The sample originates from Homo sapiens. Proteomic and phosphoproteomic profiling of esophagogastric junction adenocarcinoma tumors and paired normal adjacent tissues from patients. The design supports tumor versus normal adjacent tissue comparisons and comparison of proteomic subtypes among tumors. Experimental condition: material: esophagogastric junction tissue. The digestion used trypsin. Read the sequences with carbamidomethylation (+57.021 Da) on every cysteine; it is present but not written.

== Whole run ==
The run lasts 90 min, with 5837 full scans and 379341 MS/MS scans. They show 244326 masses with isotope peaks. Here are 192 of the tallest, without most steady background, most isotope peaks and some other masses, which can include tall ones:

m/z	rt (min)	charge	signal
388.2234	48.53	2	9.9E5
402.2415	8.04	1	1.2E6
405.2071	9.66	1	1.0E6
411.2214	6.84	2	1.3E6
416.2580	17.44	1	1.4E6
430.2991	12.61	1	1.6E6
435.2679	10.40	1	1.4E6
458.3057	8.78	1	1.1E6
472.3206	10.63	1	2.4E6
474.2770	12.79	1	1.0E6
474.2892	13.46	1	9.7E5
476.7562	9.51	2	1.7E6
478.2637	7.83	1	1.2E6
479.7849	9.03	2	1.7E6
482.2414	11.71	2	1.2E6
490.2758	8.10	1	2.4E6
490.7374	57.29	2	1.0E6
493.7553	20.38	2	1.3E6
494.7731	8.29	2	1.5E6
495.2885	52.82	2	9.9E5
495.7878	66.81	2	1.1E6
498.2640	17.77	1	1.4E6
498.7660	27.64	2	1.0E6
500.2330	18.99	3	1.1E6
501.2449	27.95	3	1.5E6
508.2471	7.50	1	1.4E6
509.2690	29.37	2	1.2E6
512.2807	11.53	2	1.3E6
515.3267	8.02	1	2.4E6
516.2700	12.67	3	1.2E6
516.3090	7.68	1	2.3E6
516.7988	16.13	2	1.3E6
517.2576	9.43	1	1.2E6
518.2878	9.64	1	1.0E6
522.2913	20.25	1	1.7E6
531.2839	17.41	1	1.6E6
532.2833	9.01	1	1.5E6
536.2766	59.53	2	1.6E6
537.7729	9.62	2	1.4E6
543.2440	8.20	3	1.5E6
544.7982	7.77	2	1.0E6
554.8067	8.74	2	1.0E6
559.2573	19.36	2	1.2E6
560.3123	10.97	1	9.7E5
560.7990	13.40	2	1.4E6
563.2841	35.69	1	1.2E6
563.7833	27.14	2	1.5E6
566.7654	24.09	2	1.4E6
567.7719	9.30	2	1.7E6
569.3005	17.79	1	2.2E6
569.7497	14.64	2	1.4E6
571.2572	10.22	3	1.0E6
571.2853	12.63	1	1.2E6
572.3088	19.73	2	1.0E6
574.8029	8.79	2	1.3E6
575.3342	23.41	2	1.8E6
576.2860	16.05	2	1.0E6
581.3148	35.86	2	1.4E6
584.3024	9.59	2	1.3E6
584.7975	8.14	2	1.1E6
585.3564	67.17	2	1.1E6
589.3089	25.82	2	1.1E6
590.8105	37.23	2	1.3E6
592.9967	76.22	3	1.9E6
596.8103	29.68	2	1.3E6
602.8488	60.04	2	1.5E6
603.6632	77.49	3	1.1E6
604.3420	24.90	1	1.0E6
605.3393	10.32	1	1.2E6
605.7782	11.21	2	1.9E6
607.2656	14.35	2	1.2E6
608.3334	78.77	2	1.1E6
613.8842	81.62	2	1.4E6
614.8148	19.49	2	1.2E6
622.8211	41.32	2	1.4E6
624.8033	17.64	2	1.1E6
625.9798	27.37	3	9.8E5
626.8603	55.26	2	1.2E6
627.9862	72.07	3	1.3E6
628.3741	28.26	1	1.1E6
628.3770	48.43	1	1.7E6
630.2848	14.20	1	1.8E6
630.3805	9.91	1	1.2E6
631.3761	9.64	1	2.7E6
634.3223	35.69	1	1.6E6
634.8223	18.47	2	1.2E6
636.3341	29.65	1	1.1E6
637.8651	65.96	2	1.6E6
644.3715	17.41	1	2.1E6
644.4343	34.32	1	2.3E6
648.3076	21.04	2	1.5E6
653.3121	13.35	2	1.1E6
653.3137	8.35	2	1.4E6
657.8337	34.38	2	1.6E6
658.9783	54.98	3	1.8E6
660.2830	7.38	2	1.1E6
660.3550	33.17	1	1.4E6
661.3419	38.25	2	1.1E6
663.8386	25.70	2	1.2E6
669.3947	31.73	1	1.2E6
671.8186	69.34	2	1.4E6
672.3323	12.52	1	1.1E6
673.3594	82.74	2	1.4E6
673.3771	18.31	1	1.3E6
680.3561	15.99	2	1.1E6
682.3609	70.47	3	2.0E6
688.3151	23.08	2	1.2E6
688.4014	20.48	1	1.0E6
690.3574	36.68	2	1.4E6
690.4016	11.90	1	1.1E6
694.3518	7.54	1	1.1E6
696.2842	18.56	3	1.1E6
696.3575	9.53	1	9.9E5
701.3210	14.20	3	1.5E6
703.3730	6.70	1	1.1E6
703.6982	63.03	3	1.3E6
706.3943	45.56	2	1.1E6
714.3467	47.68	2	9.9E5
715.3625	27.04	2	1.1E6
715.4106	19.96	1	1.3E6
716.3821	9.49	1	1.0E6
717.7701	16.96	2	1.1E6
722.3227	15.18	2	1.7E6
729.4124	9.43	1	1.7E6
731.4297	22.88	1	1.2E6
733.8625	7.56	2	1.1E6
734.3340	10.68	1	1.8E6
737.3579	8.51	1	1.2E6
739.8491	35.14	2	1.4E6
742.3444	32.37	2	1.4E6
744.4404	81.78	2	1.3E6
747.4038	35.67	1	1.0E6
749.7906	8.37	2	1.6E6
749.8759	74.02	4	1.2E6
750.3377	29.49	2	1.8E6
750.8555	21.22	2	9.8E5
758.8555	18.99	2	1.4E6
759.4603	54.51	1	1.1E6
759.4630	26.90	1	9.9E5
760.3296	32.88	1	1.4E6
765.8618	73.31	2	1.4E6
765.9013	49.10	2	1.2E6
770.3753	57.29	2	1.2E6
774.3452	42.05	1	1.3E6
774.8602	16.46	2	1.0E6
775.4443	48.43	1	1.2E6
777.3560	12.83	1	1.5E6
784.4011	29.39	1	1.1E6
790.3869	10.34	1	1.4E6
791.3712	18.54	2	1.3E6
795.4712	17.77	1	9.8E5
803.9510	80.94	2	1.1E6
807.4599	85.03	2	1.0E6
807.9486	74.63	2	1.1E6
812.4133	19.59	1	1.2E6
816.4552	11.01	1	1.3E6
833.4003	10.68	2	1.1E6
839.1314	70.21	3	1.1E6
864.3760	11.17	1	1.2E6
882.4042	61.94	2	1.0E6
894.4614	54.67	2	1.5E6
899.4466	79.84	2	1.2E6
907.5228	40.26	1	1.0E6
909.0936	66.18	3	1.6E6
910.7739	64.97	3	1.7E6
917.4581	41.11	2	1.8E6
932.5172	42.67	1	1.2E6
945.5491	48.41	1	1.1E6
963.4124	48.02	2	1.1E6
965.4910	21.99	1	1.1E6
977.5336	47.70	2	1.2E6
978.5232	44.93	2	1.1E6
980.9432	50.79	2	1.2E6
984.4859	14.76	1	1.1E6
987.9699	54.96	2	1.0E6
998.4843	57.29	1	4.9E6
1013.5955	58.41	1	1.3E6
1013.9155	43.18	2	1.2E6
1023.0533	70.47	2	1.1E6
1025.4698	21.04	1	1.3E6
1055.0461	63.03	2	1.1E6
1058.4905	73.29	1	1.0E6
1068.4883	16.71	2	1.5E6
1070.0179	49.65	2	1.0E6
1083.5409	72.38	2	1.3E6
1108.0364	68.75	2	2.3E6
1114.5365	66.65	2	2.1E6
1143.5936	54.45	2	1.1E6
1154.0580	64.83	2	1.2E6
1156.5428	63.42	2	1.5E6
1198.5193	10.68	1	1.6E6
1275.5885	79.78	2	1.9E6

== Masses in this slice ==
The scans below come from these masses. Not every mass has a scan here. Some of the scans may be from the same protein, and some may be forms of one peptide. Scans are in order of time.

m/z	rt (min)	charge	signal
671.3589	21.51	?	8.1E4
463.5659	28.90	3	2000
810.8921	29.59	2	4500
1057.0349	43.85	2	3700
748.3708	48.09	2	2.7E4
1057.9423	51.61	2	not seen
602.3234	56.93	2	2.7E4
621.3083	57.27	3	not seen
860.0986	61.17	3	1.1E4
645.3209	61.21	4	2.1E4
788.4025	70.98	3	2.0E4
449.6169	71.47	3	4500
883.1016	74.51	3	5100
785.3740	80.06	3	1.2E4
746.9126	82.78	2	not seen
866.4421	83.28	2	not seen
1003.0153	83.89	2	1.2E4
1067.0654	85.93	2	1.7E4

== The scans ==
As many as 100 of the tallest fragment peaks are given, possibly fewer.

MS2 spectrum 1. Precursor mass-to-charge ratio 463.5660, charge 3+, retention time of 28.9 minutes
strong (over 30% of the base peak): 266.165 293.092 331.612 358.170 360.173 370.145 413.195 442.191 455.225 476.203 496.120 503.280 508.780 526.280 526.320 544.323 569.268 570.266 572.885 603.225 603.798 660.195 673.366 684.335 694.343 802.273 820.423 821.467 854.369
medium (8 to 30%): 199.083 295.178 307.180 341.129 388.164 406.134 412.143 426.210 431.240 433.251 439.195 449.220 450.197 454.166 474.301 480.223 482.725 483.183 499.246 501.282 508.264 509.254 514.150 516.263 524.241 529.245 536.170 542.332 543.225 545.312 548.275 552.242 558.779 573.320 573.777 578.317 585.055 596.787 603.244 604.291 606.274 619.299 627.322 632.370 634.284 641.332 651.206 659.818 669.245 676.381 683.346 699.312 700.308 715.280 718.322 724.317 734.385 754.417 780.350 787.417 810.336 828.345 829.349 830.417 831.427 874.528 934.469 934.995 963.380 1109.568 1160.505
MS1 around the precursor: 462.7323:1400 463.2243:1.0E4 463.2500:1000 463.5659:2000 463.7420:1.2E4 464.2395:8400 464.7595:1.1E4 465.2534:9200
Peak labels: 431.240: y(3) | 544.323: y(4) | 673.366: y(5) | 820.423: y(6) | 934.469: y(7) | 516.263: y(8)++ | 573.777: y(9)++ | 358.170: b(3) | 455.225: b(4) | 569.268: b(5) | 552.242: b(5)-NH3 | 699.312: b(6)-NH3 | 828.345: b(7)-NH3
Leading candidate: KNDPNFEIFHK
How sure: 0.98

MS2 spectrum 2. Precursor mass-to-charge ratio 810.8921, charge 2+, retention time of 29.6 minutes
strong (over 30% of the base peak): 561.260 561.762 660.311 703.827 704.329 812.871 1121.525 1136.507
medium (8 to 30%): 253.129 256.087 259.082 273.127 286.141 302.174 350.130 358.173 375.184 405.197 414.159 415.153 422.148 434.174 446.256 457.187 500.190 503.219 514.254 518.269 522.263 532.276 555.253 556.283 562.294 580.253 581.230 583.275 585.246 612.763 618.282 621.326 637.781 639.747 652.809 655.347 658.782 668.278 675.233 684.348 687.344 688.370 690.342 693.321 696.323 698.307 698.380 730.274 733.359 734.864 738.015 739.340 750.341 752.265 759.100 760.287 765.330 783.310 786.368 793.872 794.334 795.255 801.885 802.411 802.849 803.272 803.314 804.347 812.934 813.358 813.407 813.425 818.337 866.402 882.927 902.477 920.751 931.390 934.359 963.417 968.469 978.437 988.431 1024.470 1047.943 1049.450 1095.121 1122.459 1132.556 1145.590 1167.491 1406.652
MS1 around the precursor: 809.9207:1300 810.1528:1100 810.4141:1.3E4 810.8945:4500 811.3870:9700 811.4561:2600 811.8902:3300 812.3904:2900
Peak labels: 866.402: y(7) | 1024.470: y(9) | 1121.525: y(10) | 561.260: y(10)++ | 660.311: y(12)++ | 1406.652: y(13) | 703.827: y(13)++ | 302.174: b(3) | 684.348: b(7) | 801.885: parent-H2O++ | 704.329: y(13)++ isotope
Leading candidate: TLSPTPSAEGYQDVR
How sure: 0.65
Close rivals: something else, 0.35

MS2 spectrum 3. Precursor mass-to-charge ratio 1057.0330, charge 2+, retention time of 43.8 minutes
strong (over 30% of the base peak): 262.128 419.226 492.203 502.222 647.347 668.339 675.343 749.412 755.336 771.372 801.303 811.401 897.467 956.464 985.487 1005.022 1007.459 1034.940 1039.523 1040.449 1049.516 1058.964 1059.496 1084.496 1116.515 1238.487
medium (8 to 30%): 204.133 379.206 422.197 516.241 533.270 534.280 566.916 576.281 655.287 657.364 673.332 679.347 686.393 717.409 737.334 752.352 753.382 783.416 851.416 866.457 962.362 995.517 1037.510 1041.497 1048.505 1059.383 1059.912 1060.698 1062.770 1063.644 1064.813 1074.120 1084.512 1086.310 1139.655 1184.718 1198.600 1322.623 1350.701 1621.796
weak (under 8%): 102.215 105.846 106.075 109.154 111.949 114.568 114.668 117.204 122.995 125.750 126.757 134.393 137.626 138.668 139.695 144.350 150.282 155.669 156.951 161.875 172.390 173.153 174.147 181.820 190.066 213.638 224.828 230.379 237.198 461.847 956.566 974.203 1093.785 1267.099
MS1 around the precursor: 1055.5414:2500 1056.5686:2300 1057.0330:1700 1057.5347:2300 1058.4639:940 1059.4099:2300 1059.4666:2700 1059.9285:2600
Peak labels: 204.133: y(2) | 533.270: y(5) | 1084.496: y(10) | 897.467: y(17)++ | 419.226: b(4) | 675.343: b(7) | 516.241: y(5)-NH3 | 668.339: b(13)-NH3++ | 647.347: a(7) | 1048.505: parent-NH3++
Leading candidate: GYVVGQALQLHADVENQSGK
How sure: 0.45
Close rivals: PLATSTKDKESGGSGSSLFSR with an M+1 precursor, 0.05; something else, 0.50

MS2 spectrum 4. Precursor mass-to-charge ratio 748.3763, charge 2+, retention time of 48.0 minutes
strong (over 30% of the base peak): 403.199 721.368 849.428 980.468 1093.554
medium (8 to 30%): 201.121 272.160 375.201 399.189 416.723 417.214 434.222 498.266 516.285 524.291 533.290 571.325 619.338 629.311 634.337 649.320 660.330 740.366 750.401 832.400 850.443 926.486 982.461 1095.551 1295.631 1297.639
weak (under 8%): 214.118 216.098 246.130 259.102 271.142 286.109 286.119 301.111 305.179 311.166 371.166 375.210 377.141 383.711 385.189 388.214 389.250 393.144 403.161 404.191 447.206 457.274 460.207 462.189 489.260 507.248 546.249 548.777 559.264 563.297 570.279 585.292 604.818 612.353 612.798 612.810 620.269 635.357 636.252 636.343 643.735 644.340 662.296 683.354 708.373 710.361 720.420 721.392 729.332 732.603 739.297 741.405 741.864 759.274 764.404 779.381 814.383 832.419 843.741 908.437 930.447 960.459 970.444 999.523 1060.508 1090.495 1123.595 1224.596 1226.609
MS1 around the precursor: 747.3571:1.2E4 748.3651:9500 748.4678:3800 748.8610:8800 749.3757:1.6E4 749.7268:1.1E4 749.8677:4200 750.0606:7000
Peak labels: 305.179: y(3) | 434.222: y(4) | 533.290: y(5) | 634.337: y(6) | 721.368: y(7) | 849.428: y(8) | 980.468: y(9) | 1093.554: y(10) | 1224.596: y(11) | 612.798: y(11)++ | 1295.631: y(12) | 201.121: b(2) | 272.160: b(3) | 403.199: b(4) | 516.285: b(5) | 832.400: y(8)-NH3 | 385.189: b(4)-H2O | 498.266: b(5)-H2O | 629.311: b(6)-H2O | 375.201: a(4) | 216.098: QS internal | 447.206: AMLM internal
Leading candidate: TVAMLMQSTVESAK
How sure: 0.99

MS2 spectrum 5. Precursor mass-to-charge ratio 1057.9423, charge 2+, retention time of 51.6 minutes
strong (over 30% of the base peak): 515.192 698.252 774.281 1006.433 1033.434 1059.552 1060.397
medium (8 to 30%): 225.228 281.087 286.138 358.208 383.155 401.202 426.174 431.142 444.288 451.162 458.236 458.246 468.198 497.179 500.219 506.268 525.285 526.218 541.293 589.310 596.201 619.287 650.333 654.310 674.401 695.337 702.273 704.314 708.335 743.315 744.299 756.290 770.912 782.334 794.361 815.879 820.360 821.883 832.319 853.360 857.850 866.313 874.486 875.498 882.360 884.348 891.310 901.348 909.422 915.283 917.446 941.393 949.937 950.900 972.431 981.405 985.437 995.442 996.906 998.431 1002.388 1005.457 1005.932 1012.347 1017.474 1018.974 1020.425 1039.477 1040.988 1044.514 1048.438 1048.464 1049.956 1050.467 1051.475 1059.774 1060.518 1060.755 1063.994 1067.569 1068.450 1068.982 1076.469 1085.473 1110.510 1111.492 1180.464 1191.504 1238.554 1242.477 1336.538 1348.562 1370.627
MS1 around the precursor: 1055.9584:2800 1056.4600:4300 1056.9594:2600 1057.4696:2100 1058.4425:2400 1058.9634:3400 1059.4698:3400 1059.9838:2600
Peak labels: no ion series assigned
Leading candidate: unidentified

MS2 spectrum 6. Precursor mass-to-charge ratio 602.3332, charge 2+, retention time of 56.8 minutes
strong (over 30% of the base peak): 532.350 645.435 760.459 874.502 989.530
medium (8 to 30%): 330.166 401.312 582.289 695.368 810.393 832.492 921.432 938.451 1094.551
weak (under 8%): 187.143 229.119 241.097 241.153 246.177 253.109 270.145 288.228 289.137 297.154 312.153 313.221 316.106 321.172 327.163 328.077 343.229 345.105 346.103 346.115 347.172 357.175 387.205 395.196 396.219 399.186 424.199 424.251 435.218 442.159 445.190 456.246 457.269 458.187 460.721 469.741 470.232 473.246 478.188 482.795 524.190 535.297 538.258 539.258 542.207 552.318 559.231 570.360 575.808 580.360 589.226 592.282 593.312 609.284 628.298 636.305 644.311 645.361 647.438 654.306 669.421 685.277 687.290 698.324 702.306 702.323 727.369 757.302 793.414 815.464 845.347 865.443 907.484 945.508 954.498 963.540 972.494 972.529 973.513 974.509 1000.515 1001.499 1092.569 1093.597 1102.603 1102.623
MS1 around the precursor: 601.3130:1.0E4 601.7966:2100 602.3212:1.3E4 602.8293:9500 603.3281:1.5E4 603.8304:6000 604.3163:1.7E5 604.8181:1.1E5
Peak labels: 645.435: y(6) | 874.502: y(8) | 1102.603: y(10) | 330.166: b(3) | 445.190: b(4) | 559.231: b(5) | 312.153: b(3)-H2O | 542.207: b(5)-NH3
Leading candidate: TDLDNSIGIKK
How sure: 0.60
Close rivals: TLDDNSIGIKK, 0.10; something else, 0.30

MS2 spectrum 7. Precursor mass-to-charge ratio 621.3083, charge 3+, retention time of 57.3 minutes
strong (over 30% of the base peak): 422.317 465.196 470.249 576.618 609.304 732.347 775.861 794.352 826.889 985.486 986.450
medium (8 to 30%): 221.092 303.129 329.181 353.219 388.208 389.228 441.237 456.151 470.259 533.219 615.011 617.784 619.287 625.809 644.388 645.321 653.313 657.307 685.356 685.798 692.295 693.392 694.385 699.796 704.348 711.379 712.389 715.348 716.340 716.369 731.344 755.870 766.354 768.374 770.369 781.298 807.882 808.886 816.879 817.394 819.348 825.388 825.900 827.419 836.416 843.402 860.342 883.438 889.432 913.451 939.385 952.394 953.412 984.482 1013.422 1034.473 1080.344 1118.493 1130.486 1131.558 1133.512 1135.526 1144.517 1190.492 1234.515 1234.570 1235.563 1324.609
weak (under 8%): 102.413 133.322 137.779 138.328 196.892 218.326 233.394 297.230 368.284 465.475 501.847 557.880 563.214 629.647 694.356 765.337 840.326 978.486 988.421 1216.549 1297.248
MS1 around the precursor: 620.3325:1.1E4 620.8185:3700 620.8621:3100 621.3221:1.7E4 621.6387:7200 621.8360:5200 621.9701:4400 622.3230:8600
Peak labels: 470.249: y(3) | 986.450: y(7) | 1133.512: y(8) | 1234.570: y(9) | 617.784: y(9)++ | 731.344: y(12)++ | 825.388: y(14)++ | 694.356: y(5)-NH3 | 1216.549: y(9)-H2O | 766.354: y(13)-NH3++ | 816.879: y(14)-NH3++
Leading candidate: VITSGGITFCDQLWHK
How sure: 0.90

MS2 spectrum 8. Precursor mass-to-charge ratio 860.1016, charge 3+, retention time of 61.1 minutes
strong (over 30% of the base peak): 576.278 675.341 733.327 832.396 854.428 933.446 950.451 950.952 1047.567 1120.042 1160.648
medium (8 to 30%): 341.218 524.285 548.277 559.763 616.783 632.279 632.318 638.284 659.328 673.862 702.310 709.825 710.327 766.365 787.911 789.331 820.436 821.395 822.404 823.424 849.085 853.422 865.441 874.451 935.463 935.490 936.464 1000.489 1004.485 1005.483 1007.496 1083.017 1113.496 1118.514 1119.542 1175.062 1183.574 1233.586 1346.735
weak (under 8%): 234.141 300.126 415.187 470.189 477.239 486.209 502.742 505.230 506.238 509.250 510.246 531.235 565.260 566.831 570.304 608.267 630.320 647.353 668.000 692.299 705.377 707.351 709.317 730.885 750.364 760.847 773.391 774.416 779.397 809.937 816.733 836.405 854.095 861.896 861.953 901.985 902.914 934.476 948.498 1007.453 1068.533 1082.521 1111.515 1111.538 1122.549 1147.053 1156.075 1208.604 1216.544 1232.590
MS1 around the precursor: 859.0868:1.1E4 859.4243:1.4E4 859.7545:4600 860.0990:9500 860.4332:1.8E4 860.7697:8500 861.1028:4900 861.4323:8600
Peak labels: 234.141: y(2) | 531.235: y(4) | 632.279: y(5) | 733.327: y(6) | 832.396: y(7) | 933.446: y(8) | 1004.485: y(9) | 502.742: y(9)++ | 1118.514: y(10) | 559.763: y(10)++ | 1232.590: y(11) | 616.783: y(11)++ | 709.825: y(12)++ | 766.365: y(13)++ | 1005.483: y(17)++ | 1119.542: y(19)++ | 1183.574: y(21)++ | 822.404: y(22)+++ | 341.218: b(4) | 821.395: b(8) | 934.476: b(9) | 1047.567: b(10) | 524.285: b(10)++ | 1160.648: b(11) | 1346.735: b(12) | 673.862: b(12)++ | 730.885: b(13)++ | 787.911: b(14)++ | 823.424: b(15)++ | 608.267: y(11)-NH3++ | 1175.062: y(21)-NH3++ | 779.397: b(14)-NH3++ | 865.441: b(16)-NH3++ | 854.095: parent-H2O+++ | 854.428: parent-NH3+++ | 486.209: WNNA internal | 707.351: PMHDLL internal | 1120.042: y(19)++ isotope
Leading candidate: IVGAPMHDLLLWNNATVTTCHSK
How sure: 0.99

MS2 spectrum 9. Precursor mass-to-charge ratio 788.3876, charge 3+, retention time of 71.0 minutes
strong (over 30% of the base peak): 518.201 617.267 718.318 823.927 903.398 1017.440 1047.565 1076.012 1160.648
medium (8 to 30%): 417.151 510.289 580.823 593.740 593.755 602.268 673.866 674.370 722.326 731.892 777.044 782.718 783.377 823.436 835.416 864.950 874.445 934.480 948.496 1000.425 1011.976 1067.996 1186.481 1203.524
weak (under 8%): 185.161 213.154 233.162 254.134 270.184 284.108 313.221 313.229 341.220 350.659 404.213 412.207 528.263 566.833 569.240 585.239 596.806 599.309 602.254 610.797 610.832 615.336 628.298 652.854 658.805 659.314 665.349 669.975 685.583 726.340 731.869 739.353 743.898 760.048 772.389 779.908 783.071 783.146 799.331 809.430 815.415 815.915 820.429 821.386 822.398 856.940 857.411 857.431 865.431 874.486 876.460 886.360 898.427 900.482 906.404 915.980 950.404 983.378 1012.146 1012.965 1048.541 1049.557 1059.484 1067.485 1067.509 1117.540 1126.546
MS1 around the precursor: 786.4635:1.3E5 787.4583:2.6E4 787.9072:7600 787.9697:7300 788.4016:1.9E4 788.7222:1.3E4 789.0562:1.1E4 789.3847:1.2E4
Relative to scan 8, the neutral mass is about 215.14 Da lighter. The peaks in common include scan 8's b(4), b(8), b(9), b(10), b(11), b(12)++ and b(15)++. Shifted by that mass, divided by the ion's charge: that scan's y(7) to 617.267 (y(5) here), y(8) to 718.318 (y(6) here), y(11) to 1017.440 (y(9) here), y(12)++ to 602.268 (y(10)++ here), y(13)++ to 658.805 (y(11)++ here).
Peak labels: 417.151: y(3) | 518.201: y(4) | 617.267: y(5) | 718.318: y(6) | 903.398: y(8) | 1017.440: y(9) | 1203.524: y(10) | 602.268: y(10)++ | 658.805: y(11)++ | 1011.976: y(17)++ | 1076.012: y(19)++ | 270.184: b(3) | 341.220: b(4) | 821.386: b(8) | 934.480: b(9) | 1047.565: b(10) | 1160.648: b(11) | 580.823: b(11)++ | 673.866: b(12)++ | 823.436: b(15)++ | 350.659: y(6)-H2O++ | 886.360: y(8)-NH3 | 1000.425: y(9)-NH3 | 1186.481: y(10)-NH3 | 593.755: y(10)-NH3++ | 1067.485: y(19)-NH3++ | 864.950: b(16)-H2O++ | 865.431: b(16)-NH3++ | 313.221: a(4) | 782.718: parent-NH3+++ | 674.370: b(12)++ isotope
Leading candidate: IVGAPMHDLLLWNNATVTTCH
How sure: 0.99

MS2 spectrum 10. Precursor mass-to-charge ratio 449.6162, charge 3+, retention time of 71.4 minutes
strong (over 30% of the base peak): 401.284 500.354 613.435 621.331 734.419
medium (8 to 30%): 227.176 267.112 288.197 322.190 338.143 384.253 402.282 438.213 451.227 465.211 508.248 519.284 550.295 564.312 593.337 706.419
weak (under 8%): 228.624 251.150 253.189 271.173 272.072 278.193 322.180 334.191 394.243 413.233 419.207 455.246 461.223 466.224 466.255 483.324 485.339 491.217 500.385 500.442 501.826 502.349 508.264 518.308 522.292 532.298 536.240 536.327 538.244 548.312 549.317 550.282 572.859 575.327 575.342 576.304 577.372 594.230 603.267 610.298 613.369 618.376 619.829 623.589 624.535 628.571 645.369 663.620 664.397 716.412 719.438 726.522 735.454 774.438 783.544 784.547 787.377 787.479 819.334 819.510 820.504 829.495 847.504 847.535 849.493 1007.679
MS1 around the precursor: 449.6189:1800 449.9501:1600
Peak labels: 401.284: y(3) | 500.354: y(4) | 613.435: y(5) | 726.522: y(6) | 783.544: y(7) | 322.190: b(3) | 451.227: b(4) | 564.312: b(5) | 621.331: b(6) | 734.419: b(7) | 847.504: b(8) | 271.173: y(2)-NH3 | 384.253: y(3)-NH3 | 483.324: y(4)-NH3 | 572.859: y(10)-H2O++ | 716.412: b(7)-H2O | 829.495: b(8)-H2O | 593.337: a(6) | 706.419: a(7) | 819.510: a(8) | 227.176: LL internal | 338.143: AHE internal
Leading candidate: LAHELGLLVILR
How sure: 0.99

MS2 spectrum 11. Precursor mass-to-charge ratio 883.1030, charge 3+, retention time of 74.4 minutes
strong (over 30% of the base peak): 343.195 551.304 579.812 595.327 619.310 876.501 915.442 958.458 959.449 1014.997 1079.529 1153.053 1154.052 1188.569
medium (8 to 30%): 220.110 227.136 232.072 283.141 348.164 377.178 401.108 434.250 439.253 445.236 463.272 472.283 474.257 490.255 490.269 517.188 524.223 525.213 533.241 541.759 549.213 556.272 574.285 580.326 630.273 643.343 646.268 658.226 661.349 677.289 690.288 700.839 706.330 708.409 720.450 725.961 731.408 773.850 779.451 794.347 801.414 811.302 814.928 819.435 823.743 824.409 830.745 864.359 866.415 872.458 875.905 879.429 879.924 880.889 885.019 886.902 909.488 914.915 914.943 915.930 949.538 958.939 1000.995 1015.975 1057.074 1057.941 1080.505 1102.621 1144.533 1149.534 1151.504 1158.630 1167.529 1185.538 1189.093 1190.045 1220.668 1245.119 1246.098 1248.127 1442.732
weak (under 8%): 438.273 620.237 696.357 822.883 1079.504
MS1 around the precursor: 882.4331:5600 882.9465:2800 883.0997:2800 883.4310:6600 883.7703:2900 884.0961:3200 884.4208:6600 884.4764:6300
Peak labels: 595.327: y(5) | 708.409: y(6) | 779.451: y(7) | 876.501: y(8) | 551.304: y(11)++ | 1158.630: y(12) | 579.812: y(12)++ | 661.349: y(13)++ | 879.429: y(16)++ | 914.943: y(17)++ | 958.458: y(18)++ | 1014.997: y(19)++ | 1079.529: y(20)++ | 1153.053: y(21)++ | 1188.569: y(22)++ | 1245.119: y(23)++ | 343.195: b(4) | 490.269: b(5) | 619.310: b(6) | 819.435: b(8) | 1144.533: y(21)-NH3++ | 801.414: b(8)-H2O | 872.458: b(9)-H2O | 232.072: AC internal | 283.141: GPGA internal | 915.442: y(17)++ isotope
Leading candidate: SALAFELSACFEYGPGAPALPSHVR
How sure: 0.99

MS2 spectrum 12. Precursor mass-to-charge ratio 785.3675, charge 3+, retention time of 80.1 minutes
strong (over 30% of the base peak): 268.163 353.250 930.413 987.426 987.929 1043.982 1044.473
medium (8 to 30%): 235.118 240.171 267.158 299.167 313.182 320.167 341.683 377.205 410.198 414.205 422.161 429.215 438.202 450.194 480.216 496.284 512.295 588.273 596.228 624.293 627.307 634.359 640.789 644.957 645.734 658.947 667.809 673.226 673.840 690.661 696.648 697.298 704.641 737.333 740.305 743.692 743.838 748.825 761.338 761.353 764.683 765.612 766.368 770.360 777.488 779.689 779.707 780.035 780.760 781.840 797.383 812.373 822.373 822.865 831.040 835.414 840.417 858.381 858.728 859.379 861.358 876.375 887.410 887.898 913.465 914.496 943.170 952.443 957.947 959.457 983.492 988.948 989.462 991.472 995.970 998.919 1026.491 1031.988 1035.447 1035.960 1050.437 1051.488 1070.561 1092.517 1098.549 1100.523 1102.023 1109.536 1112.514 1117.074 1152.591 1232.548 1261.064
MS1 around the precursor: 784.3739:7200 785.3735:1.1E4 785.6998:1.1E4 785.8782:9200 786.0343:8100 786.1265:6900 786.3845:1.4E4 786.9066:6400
Peak labels: 438.202: y(4) | 624.293: y(5) | 761.353: y(6) | 876.375: y(7) | 989.462: y(8) | 588.273: y(9)++ | 1232.548: y(10) | 748.825: y(12)++ | 822.373: y(13)++ | 930.413: y(15)++ | 987.426: y(16)++ | 1043.982: y(17)++ | 1100.523: y(18)++ | 766.368: y(19)+++ | 268.163: b(3) | 1051.488: b(18)++ | 235.118: y(2)-H2O | 858.381: y(7)-H2O | 1035.447: y(17)-NH3++ | 840.417: b(8)-H2O | 240.171: a(3) | 779.689: parent-NH3+++ | 987.929: y(16)++ isotope
Leading candidate: GPLINSEFYTGWLDHWGQPH
How sure: 0.99

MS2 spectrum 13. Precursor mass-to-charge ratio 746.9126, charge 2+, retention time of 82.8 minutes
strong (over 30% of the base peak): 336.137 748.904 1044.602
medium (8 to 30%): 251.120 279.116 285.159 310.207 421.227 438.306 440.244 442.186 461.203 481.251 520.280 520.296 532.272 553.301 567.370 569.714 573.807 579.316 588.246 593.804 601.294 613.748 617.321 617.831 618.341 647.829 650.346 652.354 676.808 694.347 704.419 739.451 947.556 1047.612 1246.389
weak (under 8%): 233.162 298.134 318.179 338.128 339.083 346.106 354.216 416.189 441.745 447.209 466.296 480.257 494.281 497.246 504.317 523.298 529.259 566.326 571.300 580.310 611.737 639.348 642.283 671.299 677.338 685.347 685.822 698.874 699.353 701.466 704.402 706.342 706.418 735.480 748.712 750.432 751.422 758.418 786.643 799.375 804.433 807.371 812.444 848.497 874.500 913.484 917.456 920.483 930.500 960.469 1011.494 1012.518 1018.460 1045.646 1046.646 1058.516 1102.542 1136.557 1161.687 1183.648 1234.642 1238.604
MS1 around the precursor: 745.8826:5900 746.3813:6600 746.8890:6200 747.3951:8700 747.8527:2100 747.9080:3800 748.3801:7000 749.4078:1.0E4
Peak labels: 579.316: y(5) | 650.346: y(6) | 848.497: y(8) | 947.556: y(9) | 1044.602: y(10) | 279.116: b(2) | 336.137: b(3) | 251.120: a(2) | 318.179: FGI internal
Leading candidate: MFGIPVVVAVN(+0.98)AFK
How sure: 0.90

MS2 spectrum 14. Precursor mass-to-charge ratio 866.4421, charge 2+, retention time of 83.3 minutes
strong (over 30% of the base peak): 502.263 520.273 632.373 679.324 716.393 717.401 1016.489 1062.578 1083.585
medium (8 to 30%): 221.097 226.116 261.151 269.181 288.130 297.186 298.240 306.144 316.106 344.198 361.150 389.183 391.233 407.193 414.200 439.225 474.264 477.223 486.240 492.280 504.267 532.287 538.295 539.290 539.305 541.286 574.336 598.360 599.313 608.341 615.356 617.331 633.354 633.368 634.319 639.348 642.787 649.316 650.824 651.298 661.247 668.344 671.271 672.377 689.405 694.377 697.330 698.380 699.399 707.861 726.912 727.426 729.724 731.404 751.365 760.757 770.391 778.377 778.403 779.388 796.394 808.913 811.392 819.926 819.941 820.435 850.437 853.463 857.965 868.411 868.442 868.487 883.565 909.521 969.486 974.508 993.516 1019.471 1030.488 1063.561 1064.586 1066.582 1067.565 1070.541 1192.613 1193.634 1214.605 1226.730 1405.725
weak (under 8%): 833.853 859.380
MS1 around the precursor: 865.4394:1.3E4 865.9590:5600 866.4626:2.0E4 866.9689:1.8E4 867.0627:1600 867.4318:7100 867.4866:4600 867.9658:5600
Peak labels: 221.097: y(2) | 649.316: y(6) | 1016.489: y(11) | 306.144: b(3) | 520.273: b(5) | 617.331: b(6) | 716.393: b(7) | 1083.585: b(12) | 288.130: b(3)-H2O | 502.263: b(5)-H2O | 599.313: b(6)-H2O | 698.380: b(7)-H2O | 492.280: a(5)
Leading candidate: ASFITPVPGGVGPMTVAM
How sure: 0.75
Close rivals: something else, 0.25

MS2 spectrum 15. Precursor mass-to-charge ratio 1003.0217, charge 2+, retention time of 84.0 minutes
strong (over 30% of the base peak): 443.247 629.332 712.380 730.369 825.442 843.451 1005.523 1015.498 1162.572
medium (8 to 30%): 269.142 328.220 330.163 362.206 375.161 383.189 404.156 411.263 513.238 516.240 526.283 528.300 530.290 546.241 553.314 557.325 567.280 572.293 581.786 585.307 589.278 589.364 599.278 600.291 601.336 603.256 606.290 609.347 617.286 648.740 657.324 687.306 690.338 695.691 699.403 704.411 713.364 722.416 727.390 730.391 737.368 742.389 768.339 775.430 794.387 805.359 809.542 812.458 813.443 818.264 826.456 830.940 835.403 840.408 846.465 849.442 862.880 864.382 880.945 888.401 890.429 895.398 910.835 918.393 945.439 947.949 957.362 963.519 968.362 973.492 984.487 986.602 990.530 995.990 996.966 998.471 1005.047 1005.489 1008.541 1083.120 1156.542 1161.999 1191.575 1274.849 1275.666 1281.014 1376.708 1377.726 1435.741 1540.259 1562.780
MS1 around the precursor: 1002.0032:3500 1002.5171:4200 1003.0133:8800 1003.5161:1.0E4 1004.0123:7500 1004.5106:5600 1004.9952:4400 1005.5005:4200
Peak labels: 690.338: y(6) | 805.359: y(7) | 1015.498: y(9) | 1162.572: y(10) | 581.786: y(10)++ | 1275.666: y(11) | 1376.708: y(12) | 1562.780: y(13) | 328.220: b(3) | 443.247: b(4) | 629.332: b(5) | 730.369: b(6) | 843.451: b(7) | 990.530: b(8) | 998.471: y(9)-NH3 | 880.945: y(15)-H2O++ | 712.380: b(6)-H2O | 825.442: b(7)-H2O | 601.336: a(5) | 330.163: LTD internal | 362.206: TIF internal | 516.240: LTDW internal
Leading candidate: ILTDWTIFPLDTEDAVR
How sure: 0.99

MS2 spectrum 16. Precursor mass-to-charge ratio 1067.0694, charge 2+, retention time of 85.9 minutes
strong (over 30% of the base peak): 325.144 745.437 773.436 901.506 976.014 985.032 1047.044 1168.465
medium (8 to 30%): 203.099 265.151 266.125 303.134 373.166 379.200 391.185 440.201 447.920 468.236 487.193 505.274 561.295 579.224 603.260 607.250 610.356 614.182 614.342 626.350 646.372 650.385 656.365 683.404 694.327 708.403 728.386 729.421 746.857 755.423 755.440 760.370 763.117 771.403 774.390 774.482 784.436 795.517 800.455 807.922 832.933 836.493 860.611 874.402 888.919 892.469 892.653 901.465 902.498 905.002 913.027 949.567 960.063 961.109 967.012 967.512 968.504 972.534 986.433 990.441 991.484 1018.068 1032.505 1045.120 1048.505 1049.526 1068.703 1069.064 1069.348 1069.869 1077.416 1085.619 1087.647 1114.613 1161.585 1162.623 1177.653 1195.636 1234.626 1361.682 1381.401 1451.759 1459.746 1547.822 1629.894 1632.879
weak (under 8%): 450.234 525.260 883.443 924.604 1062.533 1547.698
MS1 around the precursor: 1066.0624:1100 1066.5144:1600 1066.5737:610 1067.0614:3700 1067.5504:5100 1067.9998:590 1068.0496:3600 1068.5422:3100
Peak labels: 265.151: y(2) | 379.200: y(3) | 991.484: y(8) | 1048.505: y(9) | 1161.585: y(10) | 1459.746: y(13) | 1629.894: y(15) | 391.185: b(4) | 561.295: b(6) | 773.436: b(8) | 901.506: b(9) | 972.534: b(10) | 1085.619: b(11) | 373.166: b(4)-H2O | 656.365: b(7)-H2O | 755.423: b(8)-H2O | 976.014: b(19)-NH3++
Leading candidate: STTTIGLVQALGAHLYQNVF
How sure: 0.99

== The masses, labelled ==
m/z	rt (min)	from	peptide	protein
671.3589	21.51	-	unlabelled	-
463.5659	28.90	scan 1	KNDPNFEIFHK	COL28A1
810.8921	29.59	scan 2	TLSPTPSAEGYQDVR (uncertain)	ABLIM1, if the peptide is right
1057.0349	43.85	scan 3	GYVVGQALQLHADVENQSGK (only a guess)	ARRDC1, if the peptide is right
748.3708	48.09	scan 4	TVAMLMQSTVESAK	MTHFD1
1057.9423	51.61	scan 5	unlabelled	-
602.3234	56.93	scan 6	TDLDNSIGIKK (uncertain)	ESF1, if the peptide is right
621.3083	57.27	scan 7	VITSGGITFCDQLWHK	FHL5
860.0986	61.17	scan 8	IVGAPMHDLLLWNNATVTTCHSK	MTHFD1
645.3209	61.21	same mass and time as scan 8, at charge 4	IVGAPMHDLLLWNNATVTTCHSK	MTHFD1
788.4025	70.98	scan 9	IVGAPMHDLLLWNNATVTTCH	MTHFD1
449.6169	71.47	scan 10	LAHELGLLVILR	GLB1
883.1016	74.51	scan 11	SALAFELSACFEYGPGAPALPSHVR	C8orf82
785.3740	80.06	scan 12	GPLINSEFYTGWLDHWGQPH	GLB1
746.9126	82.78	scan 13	MFGIPVVVAVN(+0.98)AFK	MTHFD1
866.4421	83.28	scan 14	ASFITPVPGGVGPMTVAM (uncertain)	MTHFD1, if the peptide is right
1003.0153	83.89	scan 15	ILTDWTIFPLDTEDAVR	GLB1
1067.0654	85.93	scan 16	STTTIGLVQALGAHLYQNVF	MTHFD1

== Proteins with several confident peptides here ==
- Scans 4, 8, 9, 13 and 16: 5 peptides of C-1-tetrahydrofolate synthase, cytoplasmic (MTHFD1, P11586). These scans cover residues 176-198, 279-292, 387-406 and 747-760 of its 935 residues. Scan 14 may belong here too.
- Scans 10, 12 and 15: 3 peptides of Beta-galactosidase (GLB1, P16278). These scans cover residues 110-121, 262-281 and 505-521 of its 677 residues.